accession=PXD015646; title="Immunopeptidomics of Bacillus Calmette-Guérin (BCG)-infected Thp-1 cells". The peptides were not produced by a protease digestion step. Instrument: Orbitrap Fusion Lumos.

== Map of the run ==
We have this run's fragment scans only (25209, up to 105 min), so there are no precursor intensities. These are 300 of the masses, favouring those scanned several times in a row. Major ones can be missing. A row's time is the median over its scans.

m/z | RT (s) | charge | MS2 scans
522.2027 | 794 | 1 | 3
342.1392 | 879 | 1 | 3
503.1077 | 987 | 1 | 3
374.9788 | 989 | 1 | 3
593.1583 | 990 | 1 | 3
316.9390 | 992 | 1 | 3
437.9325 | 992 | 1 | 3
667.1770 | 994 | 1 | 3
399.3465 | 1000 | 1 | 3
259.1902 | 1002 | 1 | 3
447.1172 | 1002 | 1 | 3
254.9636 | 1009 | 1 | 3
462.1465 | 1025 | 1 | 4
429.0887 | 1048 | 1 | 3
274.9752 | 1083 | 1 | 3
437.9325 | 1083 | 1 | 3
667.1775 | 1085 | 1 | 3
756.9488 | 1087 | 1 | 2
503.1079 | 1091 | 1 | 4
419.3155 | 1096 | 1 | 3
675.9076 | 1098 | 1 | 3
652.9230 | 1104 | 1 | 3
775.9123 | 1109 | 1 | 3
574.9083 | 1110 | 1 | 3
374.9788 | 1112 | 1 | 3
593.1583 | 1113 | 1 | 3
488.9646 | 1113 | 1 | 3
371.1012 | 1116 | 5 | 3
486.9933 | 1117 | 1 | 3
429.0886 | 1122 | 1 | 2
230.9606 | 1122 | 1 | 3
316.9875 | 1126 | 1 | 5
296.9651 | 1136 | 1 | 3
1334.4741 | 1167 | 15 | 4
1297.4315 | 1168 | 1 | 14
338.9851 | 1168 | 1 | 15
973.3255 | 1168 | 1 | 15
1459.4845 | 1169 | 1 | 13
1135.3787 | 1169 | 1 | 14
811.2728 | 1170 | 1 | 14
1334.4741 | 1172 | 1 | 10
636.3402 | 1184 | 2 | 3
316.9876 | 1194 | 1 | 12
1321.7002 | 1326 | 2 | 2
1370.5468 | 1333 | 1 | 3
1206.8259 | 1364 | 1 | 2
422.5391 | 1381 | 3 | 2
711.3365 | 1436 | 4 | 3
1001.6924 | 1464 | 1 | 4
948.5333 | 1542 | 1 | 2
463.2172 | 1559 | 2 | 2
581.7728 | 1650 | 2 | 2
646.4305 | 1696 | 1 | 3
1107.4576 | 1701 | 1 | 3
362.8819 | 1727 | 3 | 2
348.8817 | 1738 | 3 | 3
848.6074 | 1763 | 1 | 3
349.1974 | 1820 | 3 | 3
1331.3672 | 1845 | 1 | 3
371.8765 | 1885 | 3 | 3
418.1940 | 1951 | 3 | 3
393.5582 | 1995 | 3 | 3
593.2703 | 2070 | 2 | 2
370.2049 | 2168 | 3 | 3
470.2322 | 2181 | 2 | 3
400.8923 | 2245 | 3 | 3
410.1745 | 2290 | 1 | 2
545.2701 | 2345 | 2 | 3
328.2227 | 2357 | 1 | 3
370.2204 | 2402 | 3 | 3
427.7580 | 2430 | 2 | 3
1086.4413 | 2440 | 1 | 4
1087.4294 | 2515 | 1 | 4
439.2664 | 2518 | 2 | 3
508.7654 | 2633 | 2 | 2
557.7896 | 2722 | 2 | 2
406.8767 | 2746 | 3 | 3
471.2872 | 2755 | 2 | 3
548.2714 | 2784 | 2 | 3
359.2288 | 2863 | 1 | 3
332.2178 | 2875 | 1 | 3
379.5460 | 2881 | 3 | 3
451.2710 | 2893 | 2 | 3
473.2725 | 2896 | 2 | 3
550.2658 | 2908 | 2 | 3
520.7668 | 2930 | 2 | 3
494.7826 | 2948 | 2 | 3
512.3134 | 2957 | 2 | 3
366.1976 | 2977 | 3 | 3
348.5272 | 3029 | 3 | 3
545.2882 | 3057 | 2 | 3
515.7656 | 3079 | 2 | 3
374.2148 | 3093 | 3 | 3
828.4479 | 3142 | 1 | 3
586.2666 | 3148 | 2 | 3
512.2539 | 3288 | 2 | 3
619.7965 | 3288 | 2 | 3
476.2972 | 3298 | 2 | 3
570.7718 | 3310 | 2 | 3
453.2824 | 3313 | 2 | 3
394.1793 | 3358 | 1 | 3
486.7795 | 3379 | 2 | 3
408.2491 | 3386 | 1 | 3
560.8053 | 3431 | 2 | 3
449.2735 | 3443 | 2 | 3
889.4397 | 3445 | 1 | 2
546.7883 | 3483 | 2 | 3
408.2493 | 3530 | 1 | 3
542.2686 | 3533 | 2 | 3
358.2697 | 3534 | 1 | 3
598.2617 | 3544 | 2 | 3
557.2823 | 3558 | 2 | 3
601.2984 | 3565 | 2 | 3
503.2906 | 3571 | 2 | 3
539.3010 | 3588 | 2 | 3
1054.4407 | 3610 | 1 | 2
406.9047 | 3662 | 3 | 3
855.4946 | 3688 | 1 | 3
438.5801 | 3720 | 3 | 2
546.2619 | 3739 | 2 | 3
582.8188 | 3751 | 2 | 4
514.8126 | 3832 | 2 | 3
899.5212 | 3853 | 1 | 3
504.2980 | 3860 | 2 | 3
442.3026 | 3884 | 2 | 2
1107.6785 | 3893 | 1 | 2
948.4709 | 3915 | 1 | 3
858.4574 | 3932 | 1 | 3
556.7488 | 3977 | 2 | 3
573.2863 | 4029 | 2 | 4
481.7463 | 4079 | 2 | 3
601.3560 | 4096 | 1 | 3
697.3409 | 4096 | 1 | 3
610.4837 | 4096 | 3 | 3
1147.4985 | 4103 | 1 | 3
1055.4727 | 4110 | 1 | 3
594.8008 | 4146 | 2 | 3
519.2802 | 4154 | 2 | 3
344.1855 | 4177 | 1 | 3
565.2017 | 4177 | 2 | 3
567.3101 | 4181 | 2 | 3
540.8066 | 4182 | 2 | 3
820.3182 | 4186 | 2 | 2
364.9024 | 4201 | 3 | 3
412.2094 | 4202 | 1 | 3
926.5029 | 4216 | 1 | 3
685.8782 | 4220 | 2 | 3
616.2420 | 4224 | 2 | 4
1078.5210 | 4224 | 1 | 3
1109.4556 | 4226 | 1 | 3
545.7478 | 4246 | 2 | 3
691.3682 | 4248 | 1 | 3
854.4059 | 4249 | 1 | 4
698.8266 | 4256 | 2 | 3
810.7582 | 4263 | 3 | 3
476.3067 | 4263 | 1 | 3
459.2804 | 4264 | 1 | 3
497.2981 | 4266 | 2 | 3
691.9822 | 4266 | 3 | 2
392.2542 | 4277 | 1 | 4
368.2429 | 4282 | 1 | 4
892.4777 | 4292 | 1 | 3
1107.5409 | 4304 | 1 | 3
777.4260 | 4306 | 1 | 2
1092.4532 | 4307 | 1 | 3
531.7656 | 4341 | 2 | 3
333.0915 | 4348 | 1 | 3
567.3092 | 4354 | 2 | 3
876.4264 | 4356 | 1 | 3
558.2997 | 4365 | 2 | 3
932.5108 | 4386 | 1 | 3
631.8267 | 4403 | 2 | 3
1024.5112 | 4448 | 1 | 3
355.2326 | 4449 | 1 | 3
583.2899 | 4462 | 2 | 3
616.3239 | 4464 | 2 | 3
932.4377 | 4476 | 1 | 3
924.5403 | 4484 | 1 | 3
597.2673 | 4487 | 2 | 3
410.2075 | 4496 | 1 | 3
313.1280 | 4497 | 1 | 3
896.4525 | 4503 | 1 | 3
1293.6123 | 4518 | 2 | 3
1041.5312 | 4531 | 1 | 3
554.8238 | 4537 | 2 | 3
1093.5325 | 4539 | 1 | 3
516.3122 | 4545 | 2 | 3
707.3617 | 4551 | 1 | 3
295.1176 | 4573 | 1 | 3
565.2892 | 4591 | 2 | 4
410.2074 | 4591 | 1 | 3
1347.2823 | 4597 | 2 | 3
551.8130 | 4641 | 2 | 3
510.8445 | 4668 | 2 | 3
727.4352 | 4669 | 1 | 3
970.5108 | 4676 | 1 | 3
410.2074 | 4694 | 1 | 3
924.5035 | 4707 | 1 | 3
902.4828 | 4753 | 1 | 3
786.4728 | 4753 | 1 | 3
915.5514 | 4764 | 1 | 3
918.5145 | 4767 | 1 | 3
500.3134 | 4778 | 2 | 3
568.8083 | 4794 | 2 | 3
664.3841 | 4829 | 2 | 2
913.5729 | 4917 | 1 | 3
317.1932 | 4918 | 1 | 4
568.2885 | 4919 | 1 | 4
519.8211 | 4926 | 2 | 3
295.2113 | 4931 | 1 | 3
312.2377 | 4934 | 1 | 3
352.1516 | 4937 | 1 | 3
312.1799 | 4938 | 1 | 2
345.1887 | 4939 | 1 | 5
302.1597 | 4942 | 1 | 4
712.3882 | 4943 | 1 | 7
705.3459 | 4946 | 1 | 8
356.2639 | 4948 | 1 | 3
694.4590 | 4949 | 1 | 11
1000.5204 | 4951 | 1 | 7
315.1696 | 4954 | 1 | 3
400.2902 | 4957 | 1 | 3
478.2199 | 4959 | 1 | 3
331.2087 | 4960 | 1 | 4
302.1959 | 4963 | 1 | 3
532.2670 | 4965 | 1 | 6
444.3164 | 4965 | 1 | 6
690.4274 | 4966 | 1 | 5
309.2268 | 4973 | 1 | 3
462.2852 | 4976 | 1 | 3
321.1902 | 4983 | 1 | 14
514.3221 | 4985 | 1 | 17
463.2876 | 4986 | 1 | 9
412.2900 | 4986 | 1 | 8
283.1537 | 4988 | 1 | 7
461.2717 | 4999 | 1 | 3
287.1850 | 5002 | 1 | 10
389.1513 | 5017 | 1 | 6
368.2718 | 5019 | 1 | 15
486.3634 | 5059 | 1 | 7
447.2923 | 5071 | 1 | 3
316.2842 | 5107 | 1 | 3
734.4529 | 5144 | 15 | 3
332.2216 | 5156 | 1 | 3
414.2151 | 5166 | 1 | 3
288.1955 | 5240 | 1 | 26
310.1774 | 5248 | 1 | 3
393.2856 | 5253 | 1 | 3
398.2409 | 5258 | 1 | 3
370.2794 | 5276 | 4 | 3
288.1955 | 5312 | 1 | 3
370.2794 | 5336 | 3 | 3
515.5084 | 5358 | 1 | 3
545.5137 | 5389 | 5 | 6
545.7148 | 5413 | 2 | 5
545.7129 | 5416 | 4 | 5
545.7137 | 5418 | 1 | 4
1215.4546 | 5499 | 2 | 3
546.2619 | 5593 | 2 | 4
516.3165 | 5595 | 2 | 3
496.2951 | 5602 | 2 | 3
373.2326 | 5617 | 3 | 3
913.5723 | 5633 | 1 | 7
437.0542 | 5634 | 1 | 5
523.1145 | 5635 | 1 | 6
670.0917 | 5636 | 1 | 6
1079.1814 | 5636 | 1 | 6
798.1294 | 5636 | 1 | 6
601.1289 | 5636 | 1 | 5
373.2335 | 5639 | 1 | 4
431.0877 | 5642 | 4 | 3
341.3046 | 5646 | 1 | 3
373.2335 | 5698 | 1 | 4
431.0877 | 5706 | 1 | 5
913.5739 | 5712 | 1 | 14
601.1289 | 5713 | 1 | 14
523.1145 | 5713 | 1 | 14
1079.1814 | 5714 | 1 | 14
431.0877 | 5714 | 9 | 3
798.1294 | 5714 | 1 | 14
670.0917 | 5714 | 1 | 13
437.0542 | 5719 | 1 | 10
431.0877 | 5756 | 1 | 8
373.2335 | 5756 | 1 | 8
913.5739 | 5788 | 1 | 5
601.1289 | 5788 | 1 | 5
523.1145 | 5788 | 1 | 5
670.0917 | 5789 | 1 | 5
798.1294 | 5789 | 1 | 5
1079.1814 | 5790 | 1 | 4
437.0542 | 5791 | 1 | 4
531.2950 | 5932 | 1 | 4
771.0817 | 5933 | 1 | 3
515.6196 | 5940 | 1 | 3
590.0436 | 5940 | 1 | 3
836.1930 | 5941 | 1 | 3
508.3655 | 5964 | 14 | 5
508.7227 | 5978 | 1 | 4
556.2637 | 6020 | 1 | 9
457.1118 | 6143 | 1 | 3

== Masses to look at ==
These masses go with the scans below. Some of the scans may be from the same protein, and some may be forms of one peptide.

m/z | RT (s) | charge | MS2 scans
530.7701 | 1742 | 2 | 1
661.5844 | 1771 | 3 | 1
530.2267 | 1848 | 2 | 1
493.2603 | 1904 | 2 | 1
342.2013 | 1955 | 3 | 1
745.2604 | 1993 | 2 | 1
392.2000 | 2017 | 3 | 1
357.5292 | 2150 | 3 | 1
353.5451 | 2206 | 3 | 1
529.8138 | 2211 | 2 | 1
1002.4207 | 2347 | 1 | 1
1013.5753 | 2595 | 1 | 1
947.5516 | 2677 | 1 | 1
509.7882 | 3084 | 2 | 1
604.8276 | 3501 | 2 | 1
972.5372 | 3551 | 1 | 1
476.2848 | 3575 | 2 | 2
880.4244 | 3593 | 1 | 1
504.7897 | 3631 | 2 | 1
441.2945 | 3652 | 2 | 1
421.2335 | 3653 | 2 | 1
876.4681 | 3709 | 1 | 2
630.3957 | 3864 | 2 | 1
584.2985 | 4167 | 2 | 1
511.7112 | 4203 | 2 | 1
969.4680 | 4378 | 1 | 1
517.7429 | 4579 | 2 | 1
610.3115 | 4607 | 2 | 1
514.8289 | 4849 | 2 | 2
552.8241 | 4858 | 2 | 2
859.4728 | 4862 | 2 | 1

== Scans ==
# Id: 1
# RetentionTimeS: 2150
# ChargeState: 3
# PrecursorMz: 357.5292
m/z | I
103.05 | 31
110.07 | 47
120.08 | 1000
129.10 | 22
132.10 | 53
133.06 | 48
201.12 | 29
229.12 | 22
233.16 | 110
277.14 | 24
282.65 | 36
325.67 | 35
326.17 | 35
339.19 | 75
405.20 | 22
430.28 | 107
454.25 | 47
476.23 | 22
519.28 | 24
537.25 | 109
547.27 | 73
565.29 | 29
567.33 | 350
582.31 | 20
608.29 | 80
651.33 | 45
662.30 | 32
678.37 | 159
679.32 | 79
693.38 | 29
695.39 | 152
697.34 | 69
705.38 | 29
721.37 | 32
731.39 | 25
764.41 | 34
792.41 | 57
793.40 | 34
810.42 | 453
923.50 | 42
Top hit: FIDQHRAAL [very strong]
Fragment annotation:
110.07: immonium H
120.08: immonium F
132.10: y(1)
201.12: internal ID-CO
229.12: internal ID
233.16: a(2)
430.28: y(4)
537.25: internal DQHR
567.33: y(5)
678.37: y(6)-NH3
695.39: y(6)
792.41: y(7)-H2O
793.40: y(7)-NH3
810.42: y(7)
923.50: y(8)

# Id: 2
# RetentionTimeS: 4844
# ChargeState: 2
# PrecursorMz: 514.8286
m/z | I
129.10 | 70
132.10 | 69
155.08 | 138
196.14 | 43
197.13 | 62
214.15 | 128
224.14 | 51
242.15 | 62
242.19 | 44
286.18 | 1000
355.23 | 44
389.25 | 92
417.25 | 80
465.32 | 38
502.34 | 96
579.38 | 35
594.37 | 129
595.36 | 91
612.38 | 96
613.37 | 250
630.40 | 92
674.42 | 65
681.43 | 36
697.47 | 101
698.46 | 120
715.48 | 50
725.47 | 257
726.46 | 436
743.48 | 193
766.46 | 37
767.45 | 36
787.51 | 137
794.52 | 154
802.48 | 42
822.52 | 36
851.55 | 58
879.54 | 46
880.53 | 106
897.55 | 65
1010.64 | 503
Top hit: QLLKFIPGL [very strong]
Fragment annotation:
132.10: y(1)
155.08: internal PG
214.15: a(2)
224.14: b(2)-H2O
242.15: b(2)
242.19: internal LK
286.18: y(3)
355.23: b(3)
389.25: internal LKF
465.32: b(4)-H2O
502.34: internal LLKF
612.38: b(5)-H2O
613.37: b(5)-NH3
630.40: b(5)
674.42: y(6)
715.48: a(6)
725.47: b(6)-H2O
726.46: b(6)-NH3
743.48: b(6)
787.51: y(7)
822.52: b(7)-H2O
879.54: b(8)-H2O
880.53: b(8)-NH3
897.55: b(8)

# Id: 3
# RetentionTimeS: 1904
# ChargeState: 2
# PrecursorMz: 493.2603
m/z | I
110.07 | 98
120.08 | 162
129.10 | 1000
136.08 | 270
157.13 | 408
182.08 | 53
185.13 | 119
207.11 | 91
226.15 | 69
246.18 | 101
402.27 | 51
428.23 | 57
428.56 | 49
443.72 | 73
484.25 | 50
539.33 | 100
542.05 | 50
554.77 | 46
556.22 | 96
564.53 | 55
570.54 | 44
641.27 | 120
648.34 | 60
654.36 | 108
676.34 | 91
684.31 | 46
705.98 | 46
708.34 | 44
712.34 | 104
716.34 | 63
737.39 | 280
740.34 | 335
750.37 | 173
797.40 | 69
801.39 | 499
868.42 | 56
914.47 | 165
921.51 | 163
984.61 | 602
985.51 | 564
Top hit: ALM[+15.9949]DHGVKV [very strong]
Fragment annotation:
110.07: immonium H
157.13: a(2)
185.13: b(2)
246.18: y(2)
402.27: y(4)
484.25: precursor-H2O²⁺
539.33: y(5)
641.27: b(6)
654.36: y(6)
676.34: b(7)-CH4SO
712.34: a(7)
737.39: y(7)-CH4SO
740.34: b(7)
801.39: y(7)
868.42: b(8)
914.47: y(8)
985.51: precursor

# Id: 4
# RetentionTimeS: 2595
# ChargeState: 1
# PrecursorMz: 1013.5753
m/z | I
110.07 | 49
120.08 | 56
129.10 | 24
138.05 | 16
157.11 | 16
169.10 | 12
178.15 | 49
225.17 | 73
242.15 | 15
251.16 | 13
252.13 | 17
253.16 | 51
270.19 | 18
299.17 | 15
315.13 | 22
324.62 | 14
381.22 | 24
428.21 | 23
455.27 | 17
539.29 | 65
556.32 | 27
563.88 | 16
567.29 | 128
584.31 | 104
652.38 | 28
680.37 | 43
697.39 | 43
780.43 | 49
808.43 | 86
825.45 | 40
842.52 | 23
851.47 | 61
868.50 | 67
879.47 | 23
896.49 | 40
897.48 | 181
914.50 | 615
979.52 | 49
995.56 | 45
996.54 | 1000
Top hit: RLQGELQAV [very strong]
Fragment annotation:
242.15: internal LQ
270.19: b(2)
299.17: y(3)-H2O
315.13: internal QGE
428.21: internal LQGE
455.27: b(4)
556.32: a(5)
567.29: b(5)-NH3
584.31: b(5)
680.37: b(6)-NH3
697.39: b(6)
808.43: b(7)-NH3
825.45: b(7)
868.50: a(8)
879.47: b(8)-NH3
896.49: b(8)
995.56: precursor-H2O
996.54: precursor-NH3

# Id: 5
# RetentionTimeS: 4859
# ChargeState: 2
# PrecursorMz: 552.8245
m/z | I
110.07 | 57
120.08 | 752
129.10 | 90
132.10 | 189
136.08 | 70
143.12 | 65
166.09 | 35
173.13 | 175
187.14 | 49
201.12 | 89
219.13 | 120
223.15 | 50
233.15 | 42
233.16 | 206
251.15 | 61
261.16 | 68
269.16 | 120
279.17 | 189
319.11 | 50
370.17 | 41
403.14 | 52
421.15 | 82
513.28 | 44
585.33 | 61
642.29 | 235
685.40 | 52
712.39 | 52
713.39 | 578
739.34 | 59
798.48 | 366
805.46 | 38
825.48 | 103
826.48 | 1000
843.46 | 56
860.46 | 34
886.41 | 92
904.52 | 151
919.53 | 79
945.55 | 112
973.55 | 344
Top hit: SLDRIQLFL [very strong]
Fragment annotation:
120.08: immonium F
132.10: y(1)
173.13: a(2)
201.12: b(2)
261.16: y(2)-H2O
279.17: y(2)
513.28: internal DRIQ
585.33: b(5)
685.40: a(6)
713.39: b(6)
798.48: a(7)
826.48: b(7)
904.52: y(7)
945.55: a(8)
973.55: b(8)

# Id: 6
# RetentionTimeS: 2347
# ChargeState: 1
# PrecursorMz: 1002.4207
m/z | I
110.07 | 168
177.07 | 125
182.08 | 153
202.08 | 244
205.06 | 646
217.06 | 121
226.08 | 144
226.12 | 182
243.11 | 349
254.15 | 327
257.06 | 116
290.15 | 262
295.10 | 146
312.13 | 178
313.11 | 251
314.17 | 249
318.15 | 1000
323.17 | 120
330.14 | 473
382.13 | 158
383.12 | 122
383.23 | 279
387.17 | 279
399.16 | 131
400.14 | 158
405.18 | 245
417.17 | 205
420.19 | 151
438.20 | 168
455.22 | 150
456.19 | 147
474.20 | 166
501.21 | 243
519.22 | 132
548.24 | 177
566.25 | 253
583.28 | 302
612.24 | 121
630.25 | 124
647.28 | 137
Top hit: M[+15.9949]GLSNQSSY [very strong]
Fragment annotation:
177.07: a(2)
182.08: y(1)
205.06: b(2)
254.15: b(3)-CH4SO
290.15: a(3)
312.13: internal SNQ-H2O
318.15: b(3)
330.14: internal SNQ
387.17: b(4)-H2O
405.18: b(4)
417.17: internal SNQS
455.22: b(5)-CH4SO
501.21: b(5)-H2O
519.22: b(5)
583.28: b(6)-CH4SO
630.25: b(6)-NH3
647.28: b(6)

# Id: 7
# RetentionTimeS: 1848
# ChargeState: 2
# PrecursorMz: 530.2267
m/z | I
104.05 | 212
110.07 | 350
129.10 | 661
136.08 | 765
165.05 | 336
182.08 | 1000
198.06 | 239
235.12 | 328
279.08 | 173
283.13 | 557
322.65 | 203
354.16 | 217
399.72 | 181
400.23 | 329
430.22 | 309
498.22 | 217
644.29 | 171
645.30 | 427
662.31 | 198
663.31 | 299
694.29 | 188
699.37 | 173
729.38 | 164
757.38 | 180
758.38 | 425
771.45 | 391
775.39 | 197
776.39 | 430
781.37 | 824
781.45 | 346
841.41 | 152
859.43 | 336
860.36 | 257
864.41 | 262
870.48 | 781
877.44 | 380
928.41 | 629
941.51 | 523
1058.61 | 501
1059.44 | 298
Top hit: MM[+15.9949]KTEGPSY [strong]; alternatively M[+15.9949]MKTEGPSY [very weak]
Fragment annotation for the leading candidate:
104.05: immonium M
136.08: immonium Y
182.08: y(1)
279.08: b(2)
498.22: precursor-CH4SO²⁺
694.29: b(6)
781.37: y(7)
860.36: b(8)-H2O
864.41: y(8)-CH4SO
928.41: y(8)
1059.44: precursor

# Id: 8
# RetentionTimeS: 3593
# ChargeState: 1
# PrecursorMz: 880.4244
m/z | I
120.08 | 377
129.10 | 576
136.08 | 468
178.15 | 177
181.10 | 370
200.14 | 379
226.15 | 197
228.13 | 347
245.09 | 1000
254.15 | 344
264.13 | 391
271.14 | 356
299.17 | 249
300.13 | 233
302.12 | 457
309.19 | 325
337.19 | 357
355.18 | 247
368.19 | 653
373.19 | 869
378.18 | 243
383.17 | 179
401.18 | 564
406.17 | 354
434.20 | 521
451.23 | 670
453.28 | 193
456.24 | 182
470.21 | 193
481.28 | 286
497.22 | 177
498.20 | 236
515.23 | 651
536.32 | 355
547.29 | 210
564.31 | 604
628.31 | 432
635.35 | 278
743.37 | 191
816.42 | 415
Top hit: M[+15.9949]PGVNIAY [very strong]
Fragment annotation:
136.08: immonium Y
181.10: b(2)-CH4SO
245.09: b(2)
254.15: internal PGV
271.14: internal GVN
299.17: internal NIA
302.12: b(3)
337.19: b(4)-CH4SO
368.19: internal PGVN
373.19: a(4)
383.17: b(4)-H2O
401.18: b(4)
451.23: b(5)-CH4SO
481.28: internal PGVNI
497.22: b(5)-H2O
498.20: b(5)-NH3
515.23: b(5)
564.31: b(6)-CH4SO
628.31: b(6)
635.35: b(7)-CH4SO
816.42: precursor-CH4SO

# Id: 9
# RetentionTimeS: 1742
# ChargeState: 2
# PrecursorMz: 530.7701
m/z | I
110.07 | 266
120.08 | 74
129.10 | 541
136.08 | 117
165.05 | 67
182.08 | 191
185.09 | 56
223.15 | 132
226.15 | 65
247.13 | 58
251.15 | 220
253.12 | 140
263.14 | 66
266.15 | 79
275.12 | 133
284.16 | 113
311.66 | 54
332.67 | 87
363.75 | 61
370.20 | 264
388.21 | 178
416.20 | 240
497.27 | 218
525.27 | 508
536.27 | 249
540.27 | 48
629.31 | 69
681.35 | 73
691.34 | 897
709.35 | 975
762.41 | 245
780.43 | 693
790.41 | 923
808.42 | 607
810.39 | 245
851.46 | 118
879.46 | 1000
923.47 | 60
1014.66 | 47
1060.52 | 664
Top hit: HLHHPSVAY [very strong]
Fragment annotation:
110.07: immonium H
136.08: immonium Y
182.08: y(1)
185.09: internal PS
223.15: a(2)
247.13: internal HH-CO
251.15: b(2)
253.12: y(2)
263.14: b(4)²⁺
266.15: internal PSV-H2O
275.12: internal HH
284.16: internal PSV
311.66: b(5)²⁺
370.20: b(3)-H2O
388.21: b(3)
497.27: a(4)
525.27: b(4)
536.27: y(5)
681.35: a(6)
691.34: b(6)-H2O
709.35: b(6)
780.43: a(7)
790.41: b(7)-H2O
808.42: b(7)
810.39: y(7)
851.46: a(8)
879.46: b(8)
923.47: y(8)
1060.52: precursor

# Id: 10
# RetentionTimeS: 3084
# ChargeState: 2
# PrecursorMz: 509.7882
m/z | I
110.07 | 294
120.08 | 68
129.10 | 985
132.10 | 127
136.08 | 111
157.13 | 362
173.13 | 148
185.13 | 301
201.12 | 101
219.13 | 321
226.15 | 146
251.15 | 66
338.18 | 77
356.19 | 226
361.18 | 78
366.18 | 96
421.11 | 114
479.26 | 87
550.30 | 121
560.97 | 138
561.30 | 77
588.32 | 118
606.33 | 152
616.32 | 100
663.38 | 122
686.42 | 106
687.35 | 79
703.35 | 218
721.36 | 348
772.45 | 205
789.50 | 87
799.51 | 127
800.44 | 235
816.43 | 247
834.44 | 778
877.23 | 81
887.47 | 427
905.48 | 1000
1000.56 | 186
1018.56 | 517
Top hit: LALDHLHSL [very strong]
Fragment annotation:
110.07: immonium H
132.10: y(1)
157.13: a(2)
185.13: b(2)
201.12: y(2)-H2O
219.13: y(2)
251.15: internal HL
338.18: y(3)-H2O
356.19: y(3)
361.18: y(6)²⁺
366.18: internal LDH
479.26: internal LDHL
550.30: b(5)
588.32: y(5)-H2O
606.33: y(5)
663.38: b(6)
703.35: y(6)-H2O
721.36: y(6)
772.45: a(7)
800.44: b(7)
816.43: y(7)-H2O
834.44: y(7)
887.47: b(8)
905.48: y(8)
1018.56: precursor

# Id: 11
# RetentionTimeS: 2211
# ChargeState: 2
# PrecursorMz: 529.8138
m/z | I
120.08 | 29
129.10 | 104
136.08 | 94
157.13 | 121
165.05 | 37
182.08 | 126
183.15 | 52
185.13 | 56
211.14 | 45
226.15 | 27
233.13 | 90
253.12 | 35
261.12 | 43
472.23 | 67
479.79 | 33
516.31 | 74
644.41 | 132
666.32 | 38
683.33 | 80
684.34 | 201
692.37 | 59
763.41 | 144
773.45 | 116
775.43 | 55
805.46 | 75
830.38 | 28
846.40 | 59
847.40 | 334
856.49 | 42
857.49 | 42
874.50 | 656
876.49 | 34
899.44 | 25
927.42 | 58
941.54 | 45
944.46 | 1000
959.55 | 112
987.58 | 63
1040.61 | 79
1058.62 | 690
Top hit: AITEKLERV [very strong]
Fragment annotation:
157.13: a(2)
185.13: b(2)
516.31: y(4)
644.41: y(5)
773.45: y(6)
856.49: y(7)-H2O
874.50: y(7)
941.54: b(8)
987.58: y(8)
1058.62: precursor

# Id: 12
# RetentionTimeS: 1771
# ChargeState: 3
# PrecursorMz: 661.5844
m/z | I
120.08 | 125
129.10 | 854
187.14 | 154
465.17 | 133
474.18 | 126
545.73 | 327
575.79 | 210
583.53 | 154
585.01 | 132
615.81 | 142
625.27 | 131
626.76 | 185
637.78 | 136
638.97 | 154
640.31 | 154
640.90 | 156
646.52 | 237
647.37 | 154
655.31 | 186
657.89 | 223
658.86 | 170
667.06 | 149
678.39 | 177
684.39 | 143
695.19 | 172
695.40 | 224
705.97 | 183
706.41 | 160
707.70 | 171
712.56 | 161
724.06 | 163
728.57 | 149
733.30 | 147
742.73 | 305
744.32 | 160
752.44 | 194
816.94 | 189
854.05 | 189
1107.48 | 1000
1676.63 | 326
Top hit: unidentified

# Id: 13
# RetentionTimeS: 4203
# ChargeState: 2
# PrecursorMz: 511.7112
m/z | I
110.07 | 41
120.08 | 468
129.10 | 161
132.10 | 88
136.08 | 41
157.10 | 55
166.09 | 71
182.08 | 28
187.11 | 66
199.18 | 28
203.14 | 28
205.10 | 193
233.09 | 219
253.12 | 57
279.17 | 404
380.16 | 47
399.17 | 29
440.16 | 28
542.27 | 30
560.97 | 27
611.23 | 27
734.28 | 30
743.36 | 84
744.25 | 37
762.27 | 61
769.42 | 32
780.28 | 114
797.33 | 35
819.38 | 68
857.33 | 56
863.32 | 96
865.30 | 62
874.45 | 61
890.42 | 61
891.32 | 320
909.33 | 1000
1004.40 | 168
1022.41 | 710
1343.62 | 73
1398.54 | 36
Top hit: no peptide assigned

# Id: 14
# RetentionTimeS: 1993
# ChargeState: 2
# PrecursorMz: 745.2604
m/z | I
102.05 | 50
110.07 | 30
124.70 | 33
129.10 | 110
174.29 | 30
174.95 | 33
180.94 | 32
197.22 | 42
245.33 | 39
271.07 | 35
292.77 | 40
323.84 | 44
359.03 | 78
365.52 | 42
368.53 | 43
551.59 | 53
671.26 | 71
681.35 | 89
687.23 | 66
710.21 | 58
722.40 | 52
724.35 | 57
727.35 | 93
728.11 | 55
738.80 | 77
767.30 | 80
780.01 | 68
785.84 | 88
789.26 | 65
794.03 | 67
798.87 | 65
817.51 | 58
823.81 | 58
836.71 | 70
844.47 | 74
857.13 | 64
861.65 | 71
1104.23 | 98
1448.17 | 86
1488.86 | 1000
Top hit: unassigned

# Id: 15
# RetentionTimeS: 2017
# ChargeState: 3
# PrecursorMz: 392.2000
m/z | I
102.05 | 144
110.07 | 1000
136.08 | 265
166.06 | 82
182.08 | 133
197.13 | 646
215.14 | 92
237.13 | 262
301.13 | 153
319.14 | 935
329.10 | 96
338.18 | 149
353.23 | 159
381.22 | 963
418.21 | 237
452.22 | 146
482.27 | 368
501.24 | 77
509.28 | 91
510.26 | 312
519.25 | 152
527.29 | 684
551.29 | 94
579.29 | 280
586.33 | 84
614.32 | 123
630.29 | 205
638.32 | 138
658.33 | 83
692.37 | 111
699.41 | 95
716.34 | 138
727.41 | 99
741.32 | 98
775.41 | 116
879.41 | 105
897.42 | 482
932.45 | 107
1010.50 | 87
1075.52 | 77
Top hit: ELREQTVHY [very strong]
Fragment annotation:
102.05: a(1)
110.07: immonium H
136.08: immonium Y
182.08: y(1)
215.14: a(2)
237.13: internal VH
301.13: y(2)-H2O
319.14: y(2)
338.18: internal TVH
381.22: b(3)-H2O
418.21: y(3)
501.24: y(4)-H2O
510.26: b(4)-H2O
519.25: y(4)
527.29: internal LREQ
630.29: y(5)-NH3
638.32: b(5)-H2O
932.45: y(7)

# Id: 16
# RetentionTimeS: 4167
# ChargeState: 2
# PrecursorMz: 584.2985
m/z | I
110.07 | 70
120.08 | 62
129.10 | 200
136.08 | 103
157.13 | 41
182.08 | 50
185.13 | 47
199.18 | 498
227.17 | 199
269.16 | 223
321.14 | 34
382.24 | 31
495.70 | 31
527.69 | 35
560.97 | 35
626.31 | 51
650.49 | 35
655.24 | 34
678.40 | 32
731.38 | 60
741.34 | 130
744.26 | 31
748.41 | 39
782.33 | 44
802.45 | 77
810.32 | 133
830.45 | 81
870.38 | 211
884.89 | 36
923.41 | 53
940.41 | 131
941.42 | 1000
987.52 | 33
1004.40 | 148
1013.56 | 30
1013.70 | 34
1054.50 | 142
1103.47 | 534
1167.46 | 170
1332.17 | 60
Top hit: LLAEDDELHL [very strong]
Fragment annotation:
110.07: immonium H
157.13: internal LA-CO
185.13: internal LA
199.18: a(2)
227.17: b(2)
269.16: y(2)
382.24: y(3)
626.31: y(5)
741.34: y(6)
870.38: y(7)
923.41: y(8)-H2O
941.42: y(8)
1054.50: y(9)

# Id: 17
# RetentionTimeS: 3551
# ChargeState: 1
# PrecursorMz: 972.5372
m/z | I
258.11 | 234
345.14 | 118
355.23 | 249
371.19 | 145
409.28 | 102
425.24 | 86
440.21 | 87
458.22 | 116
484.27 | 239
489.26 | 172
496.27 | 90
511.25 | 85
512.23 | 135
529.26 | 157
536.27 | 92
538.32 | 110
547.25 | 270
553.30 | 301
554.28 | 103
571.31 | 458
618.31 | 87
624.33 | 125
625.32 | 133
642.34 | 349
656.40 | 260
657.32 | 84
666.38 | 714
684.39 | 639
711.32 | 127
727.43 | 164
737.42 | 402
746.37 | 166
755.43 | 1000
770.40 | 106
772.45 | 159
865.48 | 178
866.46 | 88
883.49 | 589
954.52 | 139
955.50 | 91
Top hit: LLQESLAQA [very strong]
Fragment annotation:
258.11: internal QE
345.14: internal QES
355.23: b(3)
371.19: internal LQE
458.22: internal LQES
484.27: b(4)
489.26: y(5)
553.30: b(5)-H2O
554.28: b(5)-NH3
571.31: b(5)
618.31: y(6)
656.40: a(6)
666.38: b(6)-H2O
684.39: b(6)
727.43: a(7)
737.42: b(7)-H2O
746.37: y(7)
755.43: b(7)
865.48: b(8)-H2O
866.46: b(8)-NH3
883.49: b(8)
954.52: precursor-H2O
955.50: precursor-NH3

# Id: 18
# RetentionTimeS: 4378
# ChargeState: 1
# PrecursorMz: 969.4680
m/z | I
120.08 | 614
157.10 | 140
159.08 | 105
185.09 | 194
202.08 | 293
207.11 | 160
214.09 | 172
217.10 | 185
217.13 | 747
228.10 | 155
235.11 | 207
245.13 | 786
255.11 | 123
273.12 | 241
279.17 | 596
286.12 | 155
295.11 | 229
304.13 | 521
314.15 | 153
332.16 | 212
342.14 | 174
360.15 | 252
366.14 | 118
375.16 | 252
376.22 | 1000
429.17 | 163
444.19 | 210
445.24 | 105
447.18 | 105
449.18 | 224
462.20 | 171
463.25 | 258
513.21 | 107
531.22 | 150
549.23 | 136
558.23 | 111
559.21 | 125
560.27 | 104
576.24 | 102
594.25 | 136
Top hit: FSSANSPFL [very strong]
Fragment annotation:
120.08: immonium F
207.11: a(2)
235.11: b(2)
255.11: internal SAN-H2O
273.12: internal SAN
279.17: y(2)
314.15: internal SPF-H2O
332.16: internal SPF
360.15: internal SSAN
375.16: b(4)-H2O
376.22: y(3)
445.24: y(4)-H2O
463.25: y(4)
560.27: y(5)-NH3
576.24: b(6)-H2O
594.25: b(6)

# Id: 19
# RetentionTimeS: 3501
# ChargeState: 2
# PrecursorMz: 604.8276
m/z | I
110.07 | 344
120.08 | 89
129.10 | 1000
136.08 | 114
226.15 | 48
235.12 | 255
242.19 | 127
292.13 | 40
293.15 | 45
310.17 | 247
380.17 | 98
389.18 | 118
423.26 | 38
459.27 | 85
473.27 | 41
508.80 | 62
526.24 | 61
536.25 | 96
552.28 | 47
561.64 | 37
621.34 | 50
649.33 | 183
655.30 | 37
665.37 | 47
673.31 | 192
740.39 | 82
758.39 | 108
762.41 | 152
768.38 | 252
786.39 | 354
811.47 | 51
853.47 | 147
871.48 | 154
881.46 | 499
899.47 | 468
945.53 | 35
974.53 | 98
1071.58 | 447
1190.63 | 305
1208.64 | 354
Top hit: HPYQFLLKY [very strong]
Fragment annotation:
110.07: immonium H
120.08: immonium F
136.08: immonium Y
235.12: b(2)
242.19: internal LK
292.13: internal YQ
293.15: y(2)-NH3
310.17: y(2)
380.17: b(3)-H2O
389.18: internal PYQ
423.26: y(3)
526.24: b(4)
536.25: internal PYQF
552.28: internal YQFL
649.33: internal PYQFL
655.30: b(5)-H2O
673.31: b(5)
758.39: a(6)
762.41: internal PYQFLL
768.38: b(6)-H2O
786.39: b(6)
811.47: y(6)
871.48: a(7)
881.46: b(7)-H2O
899.47: b(7)
974.53: y(7)
1071.58: y(8)
1208.64: precursor

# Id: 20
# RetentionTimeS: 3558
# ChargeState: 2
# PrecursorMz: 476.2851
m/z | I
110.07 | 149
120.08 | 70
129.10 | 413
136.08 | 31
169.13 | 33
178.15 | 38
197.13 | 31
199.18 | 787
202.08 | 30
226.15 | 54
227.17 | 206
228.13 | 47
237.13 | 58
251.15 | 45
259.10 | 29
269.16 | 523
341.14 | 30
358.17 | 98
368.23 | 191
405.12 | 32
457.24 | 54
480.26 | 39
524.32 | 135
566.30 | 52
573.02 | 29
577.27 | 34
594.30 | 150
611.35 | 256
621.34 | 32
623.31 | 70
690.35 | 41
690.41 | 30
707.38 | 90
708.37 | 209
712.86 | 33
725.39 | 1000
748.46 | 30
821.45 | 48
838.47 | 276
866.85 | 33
Top hit: LLNSGVVHL [very strong]
Fragment annotation:
110.07: immonium H
199.18: a(2)
202.08: internal NS
227.17: b(2)
228.13: internal LN
237.13: internal VH
251.15: y(2)-H2O
259.10: internal NSG
269.16: y(2)
358.17: internal NSGV
368.23: y(3)
524.32: y(5)
611.35: y(6)
707.38: y(7)-H2O
708.37: y(7)-NH3
725.39: y(7)
821.45: y(8)-NH3
838.47: y(8)

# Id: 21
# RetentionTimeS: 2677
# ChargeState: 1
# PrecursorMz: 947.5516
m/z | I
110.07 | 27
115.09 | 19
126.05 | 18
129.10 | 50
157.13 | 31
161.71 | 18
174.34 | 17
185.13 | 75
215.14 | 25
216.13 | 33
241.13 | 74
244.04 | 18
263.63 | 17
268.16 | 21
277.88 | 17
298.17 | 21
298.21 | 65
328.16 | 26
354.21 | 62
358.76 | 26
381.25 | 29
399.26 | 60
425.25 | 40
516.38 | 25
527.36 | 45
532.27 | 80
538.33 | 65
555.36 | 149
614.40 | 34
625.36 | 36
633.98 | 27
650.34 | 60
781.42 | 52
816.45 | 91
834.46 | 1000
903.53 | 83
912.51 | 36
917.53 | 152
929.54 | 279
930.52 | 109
Top hit: LALTRSSSL [very strong]
Fragment annotation:
157.13: a(2)
185.13: b(2)
215.14: internal LT
298.21: b(3)
381.25: b(4)-H2O
399.26: b(4)
527.36: a(5)
532.27: y(5)-NH3
538.33: b(5)-NH3
555.36: b(5)
625.36: b(6)-NH3
650.34: y(6)
816.45: b(8)
834.46: y(8)
929.54: precursor-H2O
930.52: precursor-NH3

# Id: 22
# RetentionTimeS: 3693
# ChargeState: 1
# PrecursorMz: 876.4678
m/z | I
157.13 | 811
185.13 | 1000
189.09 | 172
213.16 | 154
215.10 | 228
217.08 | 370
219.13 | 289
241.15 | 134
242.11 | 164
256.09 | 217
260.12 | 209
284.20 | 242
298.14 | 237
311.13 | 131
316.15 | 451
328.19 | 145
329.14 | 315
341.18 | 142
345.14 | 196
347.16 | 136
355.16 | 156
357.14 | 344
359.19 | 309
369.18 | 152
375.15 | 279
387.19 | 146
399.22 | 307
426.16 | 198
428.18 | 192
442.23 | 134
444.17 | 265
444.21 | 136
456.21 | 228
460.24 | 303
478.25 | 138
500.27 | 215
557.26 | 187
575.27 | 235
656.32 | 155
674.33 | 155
Top hit: AIVDTGTSL [very strong]
Fragment annotation:
157.13: a(2)
185.13: b(2)
189.09: internal TS
213.16: internal IV
215.10: internal VD
217.08: internal DT
219.13: y(2)
242.11: internal TGT-H2O
260.12: internal TGT
284.20: b(3)
298.14: internal VDT-H2O
316.15: internal VDT
328.19: internal IVD
347.16: internal TGTS
359.19: y(4)-H2O
375.15: internal DTGT
399.22: b(4)
460.24: y(5)-H2O
478.25: y(5)
500.27: b(5)
575.27: y(6)-H2O
674.33: y(7)-H2O

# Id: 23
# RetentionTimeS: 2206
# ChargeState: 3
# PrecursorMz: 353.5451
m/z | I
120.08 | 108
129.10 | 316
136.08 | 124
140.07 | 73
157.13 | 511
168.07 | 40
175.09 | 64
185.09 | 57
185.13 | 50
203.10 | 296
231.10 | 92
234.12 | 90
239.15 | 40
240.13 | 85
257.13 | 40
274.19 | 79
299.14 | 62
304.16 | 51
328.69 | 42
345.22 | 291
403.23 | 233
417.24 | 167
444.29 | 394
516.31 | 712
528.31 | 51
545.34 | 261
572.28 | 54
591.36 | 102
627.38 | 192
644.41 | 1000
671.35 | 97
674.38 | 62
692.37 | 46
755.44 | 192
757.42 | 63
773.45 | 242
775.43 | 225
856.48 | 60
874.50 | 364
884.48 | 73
Same neutral mass as scan 11, at another charge and at about the same time. Shared peaks include that scan's b(2), y(4), y(5), y(6) and y(7).
Top hit: AITEKLERV [very strong]
Fragment annotation:
157.13: a(2)
185.13: b(2)
203.10: internal TE-CO
231.10: internal TE
274.19: y(2)
403.23: y(3)
516.31: y(4)
627.38: y(5)-NH3
644.41: y(5)
755.44: y(6)-H2O
773.45: y(6)
856.48: y(7)-H2O
874.50: y(7)

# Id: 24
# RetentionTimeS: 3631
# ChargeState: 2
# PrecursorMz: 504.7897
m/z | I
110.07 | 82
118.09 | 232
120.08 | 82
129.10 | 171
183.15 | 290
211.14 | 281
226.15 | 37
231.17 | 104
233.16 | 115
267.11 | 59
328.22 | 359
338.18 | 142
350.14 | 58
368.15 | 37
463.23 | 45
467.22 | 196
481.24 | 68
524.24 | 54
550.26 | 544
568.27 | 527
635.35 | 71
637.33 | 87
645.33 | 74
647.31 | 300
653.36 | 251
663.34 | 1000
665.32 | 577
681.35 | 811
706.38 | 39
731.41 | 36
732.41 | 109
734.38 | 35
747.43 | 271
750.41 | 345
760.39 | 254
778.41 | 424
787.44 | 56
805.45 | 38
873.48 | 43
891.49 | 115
Top hit: SIHETIPLV [very strong]
Fragment annotation:
110.07: immonium H
118.09: y(1)
183.15: internal IP-CO
211.14: internal IP
231.17: y(2)
267.11: internal HE
328.22: y(3)
338.18: b(3)
350.14: internal HET-H2O
368.15: internal HET
467.22: b(4)
481.24: internal IHET
550.26: b(5)-H2O
568.27: b(5)
653.36: a(6)
663.34: b(6)-H2O
681.35: b(6)
750.41: a(7)
760.39: b(7)-H2O
778.41: b(7)
873.48: b(8)-H2O
891.49: b(8)

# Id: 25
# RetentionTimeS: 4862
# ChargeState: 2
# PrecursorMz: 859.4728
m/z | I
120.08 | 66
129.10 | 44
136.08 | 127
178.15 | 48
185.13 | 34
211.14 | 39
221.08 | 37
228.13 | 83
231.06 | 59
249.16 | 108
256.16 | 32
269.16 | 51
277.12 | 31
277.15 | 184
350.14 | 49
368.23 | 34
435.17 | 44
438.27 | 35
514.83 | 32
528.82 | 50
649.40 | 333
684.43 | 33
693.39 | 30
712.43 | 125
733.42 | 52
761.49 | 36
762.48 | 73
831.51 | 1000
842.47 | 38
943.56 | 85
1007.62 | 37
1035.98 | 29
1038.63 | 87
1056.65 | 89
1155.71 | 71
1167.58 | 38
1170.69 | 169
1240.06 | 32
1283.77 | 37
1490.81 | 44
Top hit: LNPLIKLSGAYLVDDS [strong]
Fragment annotation:
136.08: immonium Y
221.08: y(2)
228.13: b(2)
435.17: y(4)
438.27: b(4)
1007.62: b(10)
1167.58: y(11)
1170.69: b(11)
1283.77: b(12)
1490.81: y(14)

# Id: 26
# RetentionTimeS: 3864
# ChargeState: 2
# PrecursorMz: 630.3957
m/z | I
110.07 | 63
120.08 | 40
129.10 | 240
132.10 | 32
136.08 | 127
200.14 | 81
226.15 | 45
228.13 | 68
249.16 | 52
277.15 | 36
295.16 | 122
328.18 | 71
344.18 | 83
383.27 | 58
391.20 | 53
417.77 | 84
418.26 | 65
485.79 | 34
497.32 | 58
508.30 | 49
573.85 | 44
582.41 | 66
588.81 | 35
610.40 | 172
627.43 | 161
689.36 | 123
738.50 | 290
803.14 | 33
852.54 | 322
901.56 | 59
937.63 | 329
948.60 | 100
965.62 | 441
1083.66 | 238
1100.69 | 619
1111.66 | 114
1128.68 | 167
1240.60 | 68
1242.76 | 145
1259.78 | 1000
Top hit: RLINLKNLYL [very strong]
Fragment annotation:
132.10: y(1)
136.08: immonium Y
277.15: y(2)-H2O
295.16: y(2)
383.27: b(3)
391.20: internal NLY
417.77: b(7)-H2O²⁺
418.26: b(7)-NH3²⁺
497.32: b(4)
582.41: a(5)
610.40: b(5)
738.50: b(6)
852.54: b(7)
937.63: a(8)
948.60: b(8)-NH3
965.62: b(8)
1100.69: a(9)
1111.66: b(9)-NH3
1128.68: b(9)
1259.78: precursor

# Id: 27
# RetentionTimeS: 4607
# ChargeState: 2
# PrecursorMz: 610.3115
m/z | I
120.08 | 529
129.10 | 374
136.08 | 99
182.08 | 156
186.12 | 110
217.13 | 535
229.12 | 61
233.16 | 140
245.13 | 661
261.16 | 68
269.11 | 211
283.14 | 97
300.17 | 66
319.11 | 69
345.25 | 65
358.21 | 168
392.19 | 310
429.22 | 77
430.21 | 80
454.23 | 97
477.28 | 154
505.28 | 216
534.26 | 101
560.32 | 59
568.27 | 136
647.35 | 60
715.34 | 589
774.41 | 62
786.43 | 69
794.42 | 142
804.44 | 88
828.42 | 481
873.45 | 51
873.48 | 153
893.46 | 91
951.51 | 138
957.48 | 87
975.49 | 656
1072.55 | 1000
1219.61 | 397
Top hit: FPFIFNGKSY [very strong]
Fragment annotation:
120.08: immonium F
136.08: immonium Y
182.08: y(1)
186.12: internal GK
217.13: a(2)
233.16: internal FI-CO
245.13: b(2)
261.16: internal FI
269.11: y(2)
300.17: internal NGK
358.21: internal PFI
392.19: b(3)
454.23: y(4)
477.28: a(4)
505.28: b(4)
568.27: y(5)
715.34: y(6)
828.42: y(7)
951.51: b(8)
957.48: y(8)-H2O
975.49: y(8)
1072.55: y(9)
1219.61: precursor

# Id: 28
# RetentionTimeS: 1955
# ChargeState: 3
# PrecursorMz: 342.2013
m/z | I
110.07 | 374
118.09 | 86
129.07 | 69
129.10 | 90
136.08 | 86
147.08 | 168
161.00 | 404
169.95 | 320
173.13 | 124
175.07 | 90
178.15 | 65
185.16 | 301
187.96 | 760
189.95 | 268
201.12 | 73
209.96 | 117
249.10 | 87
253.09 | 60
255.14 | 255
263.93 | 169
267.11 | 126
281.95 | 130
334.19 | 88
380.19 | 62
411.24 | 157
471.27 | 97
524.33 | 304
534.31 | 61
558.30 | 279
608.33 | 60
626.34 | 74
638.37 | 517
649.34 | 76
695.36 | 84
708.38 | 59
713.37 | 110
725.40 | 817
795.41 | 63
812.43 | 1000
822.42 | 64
Top hit: VLSSNLRHV [very strong]
Fragment annotation:
110.07: immonium H
118.09: y(1)
147.08: internal SS-CO
173.13: internal LS-CO
175.07: internal SS
185.16: a(2)
201.12: internal LS
255.14: y(2)
411.24: y(3)
471.27: internal SNLR
524.33: y(4)
638.37: y(5)
708.38: y(6)-NH3
725.40: y(6)
795.41: y(7)-NH3
812.43: y(7)

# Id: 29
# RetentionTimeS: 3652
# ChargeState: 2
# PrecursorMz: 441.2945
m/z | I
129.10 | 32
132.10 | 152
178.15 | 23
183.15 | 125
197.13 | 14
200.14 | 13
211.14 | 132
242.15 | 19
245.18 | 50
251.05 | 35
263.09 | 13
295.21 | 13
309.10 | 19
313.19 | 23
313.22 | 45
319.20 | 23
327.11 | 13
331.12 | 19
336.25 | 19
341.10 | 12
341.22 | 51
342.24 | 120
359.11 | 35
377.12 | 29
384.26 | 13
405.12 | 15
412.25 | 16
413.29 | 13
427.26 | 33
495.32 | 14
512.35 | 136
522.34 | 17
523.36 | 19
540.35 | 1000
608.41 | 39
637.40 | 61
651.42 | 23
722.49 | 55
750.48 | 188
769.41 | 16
Top hit: KAIGAVPLI [moderate]; alternatively LKANLPLL [very weak]
Fragment annotation for the leading candidate:
132.10: y(1)
183.15: internal PL-CO
197.13: internal VP
200.14: b(2)
211.14: internal PL
242.15: internal AIG
245.18: y(2)
295.21: b(3)-H2O
313.19: internal AIGA
313.22: b(3)
319.20: b(7)²⁺
341.22: internal IGAV
342.24: y(3)
512.35: a(6)
522.34: b(6)-H2O
540.35: b(6)
637.40: b(7)
722.49: a(8)
750.48: b(8)

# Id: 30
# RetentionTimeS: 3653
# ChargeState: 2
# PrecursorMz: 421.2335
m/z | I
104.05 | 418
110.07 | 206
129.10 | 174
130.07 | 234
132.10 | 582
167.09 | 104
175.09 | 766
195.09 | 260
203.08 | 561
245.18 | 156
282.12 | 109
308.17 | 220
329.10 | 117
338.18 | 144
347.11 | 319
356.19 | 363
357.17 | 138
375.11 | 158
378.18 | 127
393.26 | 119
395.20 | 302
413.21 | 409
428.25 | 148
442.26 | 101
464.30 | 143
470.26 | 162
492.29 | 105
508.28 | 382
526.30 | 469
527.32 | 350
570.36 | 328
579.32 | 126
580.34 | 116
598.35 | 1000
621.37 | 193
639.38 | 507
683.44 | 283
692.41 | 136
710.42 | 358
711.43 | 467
Top hit: MALLGHSL [very strong]
Fragment annotation:
104.05: immonium M
110.07: immonium H
132.10: y(1)
167.09: internal GH-CO
175.09: a(2)
195.09: internal GH
203.08: b(2)
282.12: internal GHS
308.17: internal LGH
338.18: y(3)-H2O
356.19: y(3)
395.20: y(4)-H2O
413.21: y(4)
508.28: y(5)-H2O
526.30: y(5)
621.37: y(6)-H2O
639.38: y(6)
692.41: y(7)-H2O
710.42: y(7)

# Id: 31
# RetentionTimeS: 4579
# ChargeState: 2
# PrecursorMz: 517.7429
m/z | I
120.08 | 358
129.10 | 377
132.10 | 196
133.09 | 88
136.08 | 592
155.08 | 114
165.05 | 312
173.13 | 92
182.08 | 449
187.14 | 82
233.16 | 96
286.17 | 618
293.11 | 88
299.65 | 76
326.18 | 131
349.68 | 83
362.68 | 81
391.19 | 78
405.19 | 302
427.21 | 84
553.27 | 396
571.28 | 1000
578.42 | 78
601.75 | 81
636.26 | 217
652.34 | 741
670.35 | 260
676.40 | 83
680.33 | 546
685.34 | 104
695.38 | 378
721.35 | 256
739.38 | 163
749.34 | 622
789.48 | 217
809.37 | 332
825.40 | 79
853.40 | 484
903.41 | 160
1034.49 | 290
Top hit: no confident match

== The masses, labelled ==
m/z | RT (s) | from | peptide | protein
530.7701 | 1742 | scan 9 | HLHHPSVAY | BAZ2A
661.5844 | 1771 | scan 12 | no label | -
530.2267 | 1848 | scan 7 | MM[+15.9949]KTEGPSY (site uncertain) | CCNK
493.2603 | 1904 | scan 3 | ALM[+15.9949]DHGVKV | APPBP2
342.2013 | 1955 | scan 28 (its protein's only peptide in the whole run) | VLSSNLRHV | ANAPC4 (rests on one peptide)
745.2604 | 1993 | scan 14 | no label | -
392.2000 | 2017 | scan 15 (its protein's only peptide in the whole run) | ELREQTVHY | OTUD1 (rests on one peptide)
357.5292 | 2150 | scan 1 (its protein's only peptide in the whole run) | FIDQHRAAL | PYCARD (rests on one peptide)
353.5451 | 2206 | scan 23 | AITEKLERV | UTRN
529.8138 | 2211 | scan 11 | AITEKLERV | UTRN
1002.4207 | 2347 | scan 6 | M[+15.9949]GLSNQSSY | HNRNPH1 (or a close relative)
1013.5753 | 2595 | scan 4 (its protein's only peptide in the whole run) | RLQGELQAV | ORAI3 (rests on one peptide)
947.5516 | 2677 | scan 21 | LALTRSSSL | CYTIP
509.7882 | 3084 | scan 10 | LALDHLHSL | RPS6KA2 (or a close relative)
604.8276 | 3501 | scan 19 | HPYQFLLKY | CCNK
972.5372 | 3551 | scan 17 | LLQESLAQA | DDIT4
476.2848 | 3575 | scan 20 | LLNSGVVHL | AHCTF1
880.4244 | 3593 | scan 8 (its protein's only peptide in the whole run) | M[+15.9949]PGVNIAY | GATAD2B (rests on one peptide)
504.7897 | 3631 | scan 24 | SIHETIPLV | AHCTF1
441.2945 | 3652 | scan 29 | KAIGAVPLI (uncertain) | CTSD, if the peptide is right
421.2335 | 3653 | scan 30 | MALLGHSL | PDXDC1
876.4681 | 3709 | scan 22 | AIVDTGTSL | CTSD (or a close relative)
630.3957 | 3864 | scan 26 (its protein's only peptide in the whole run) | RLINLKNLYL | TLR8 (rests on one peptide)
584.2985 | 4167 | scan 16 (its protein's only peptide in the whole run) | LLAEDDELHL | HSD17B7 (rests on one peptide)
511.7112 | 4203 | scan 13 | no label | -
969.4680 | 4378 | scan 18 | FSSANSPFL | DDIT4
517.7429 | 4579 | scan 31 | no label | -
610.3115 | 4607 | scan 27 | FPFIFNGKSY | IGF2R
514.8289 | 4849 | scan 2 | QLLKFIPGL | CYTIP
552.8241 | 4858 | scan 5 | SLDRIQLFL | ABCC10
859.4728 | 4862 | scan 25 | LNPLIKLSGAYLVDDS | IGF2R

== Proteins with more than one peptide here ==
- Scans 2 and 21: 2 peptides of Cytohesin-interacting protein (CYTIP, O60759, Homo sapiens). These scans cover residues 59-67 and 340-348 of its 359 residues.
- Scans 7 and 19: 2 peptides of Cyclin-K (CCNK, O75909, Homo sapiens). These scans cover residues 159-167 and 450-458 of its 580 residues.
- Scans 17 and 18: 2 peptides of DNA damage-inducible transcript 4 protein (DDIT4, Q9NX09, Homo sapiens). These scans cover residues 99-107 and 193-201 of its 232 residues.
- Scans 20 and 24: 2 peptides of Protein ELYS (AHCTF1, Q8WYP5, Homo sapiens). These scans cover residues 482-490 and 1692-1700 of its 2266 residues.
- Scans 25 and 27: 2 peptides of Cation-independent mannose-6-phosphate receptor (IGF2R, P11717, Homo sapiens). These scans cover residues 186-201 and 1905-1914 of its 2491 residues.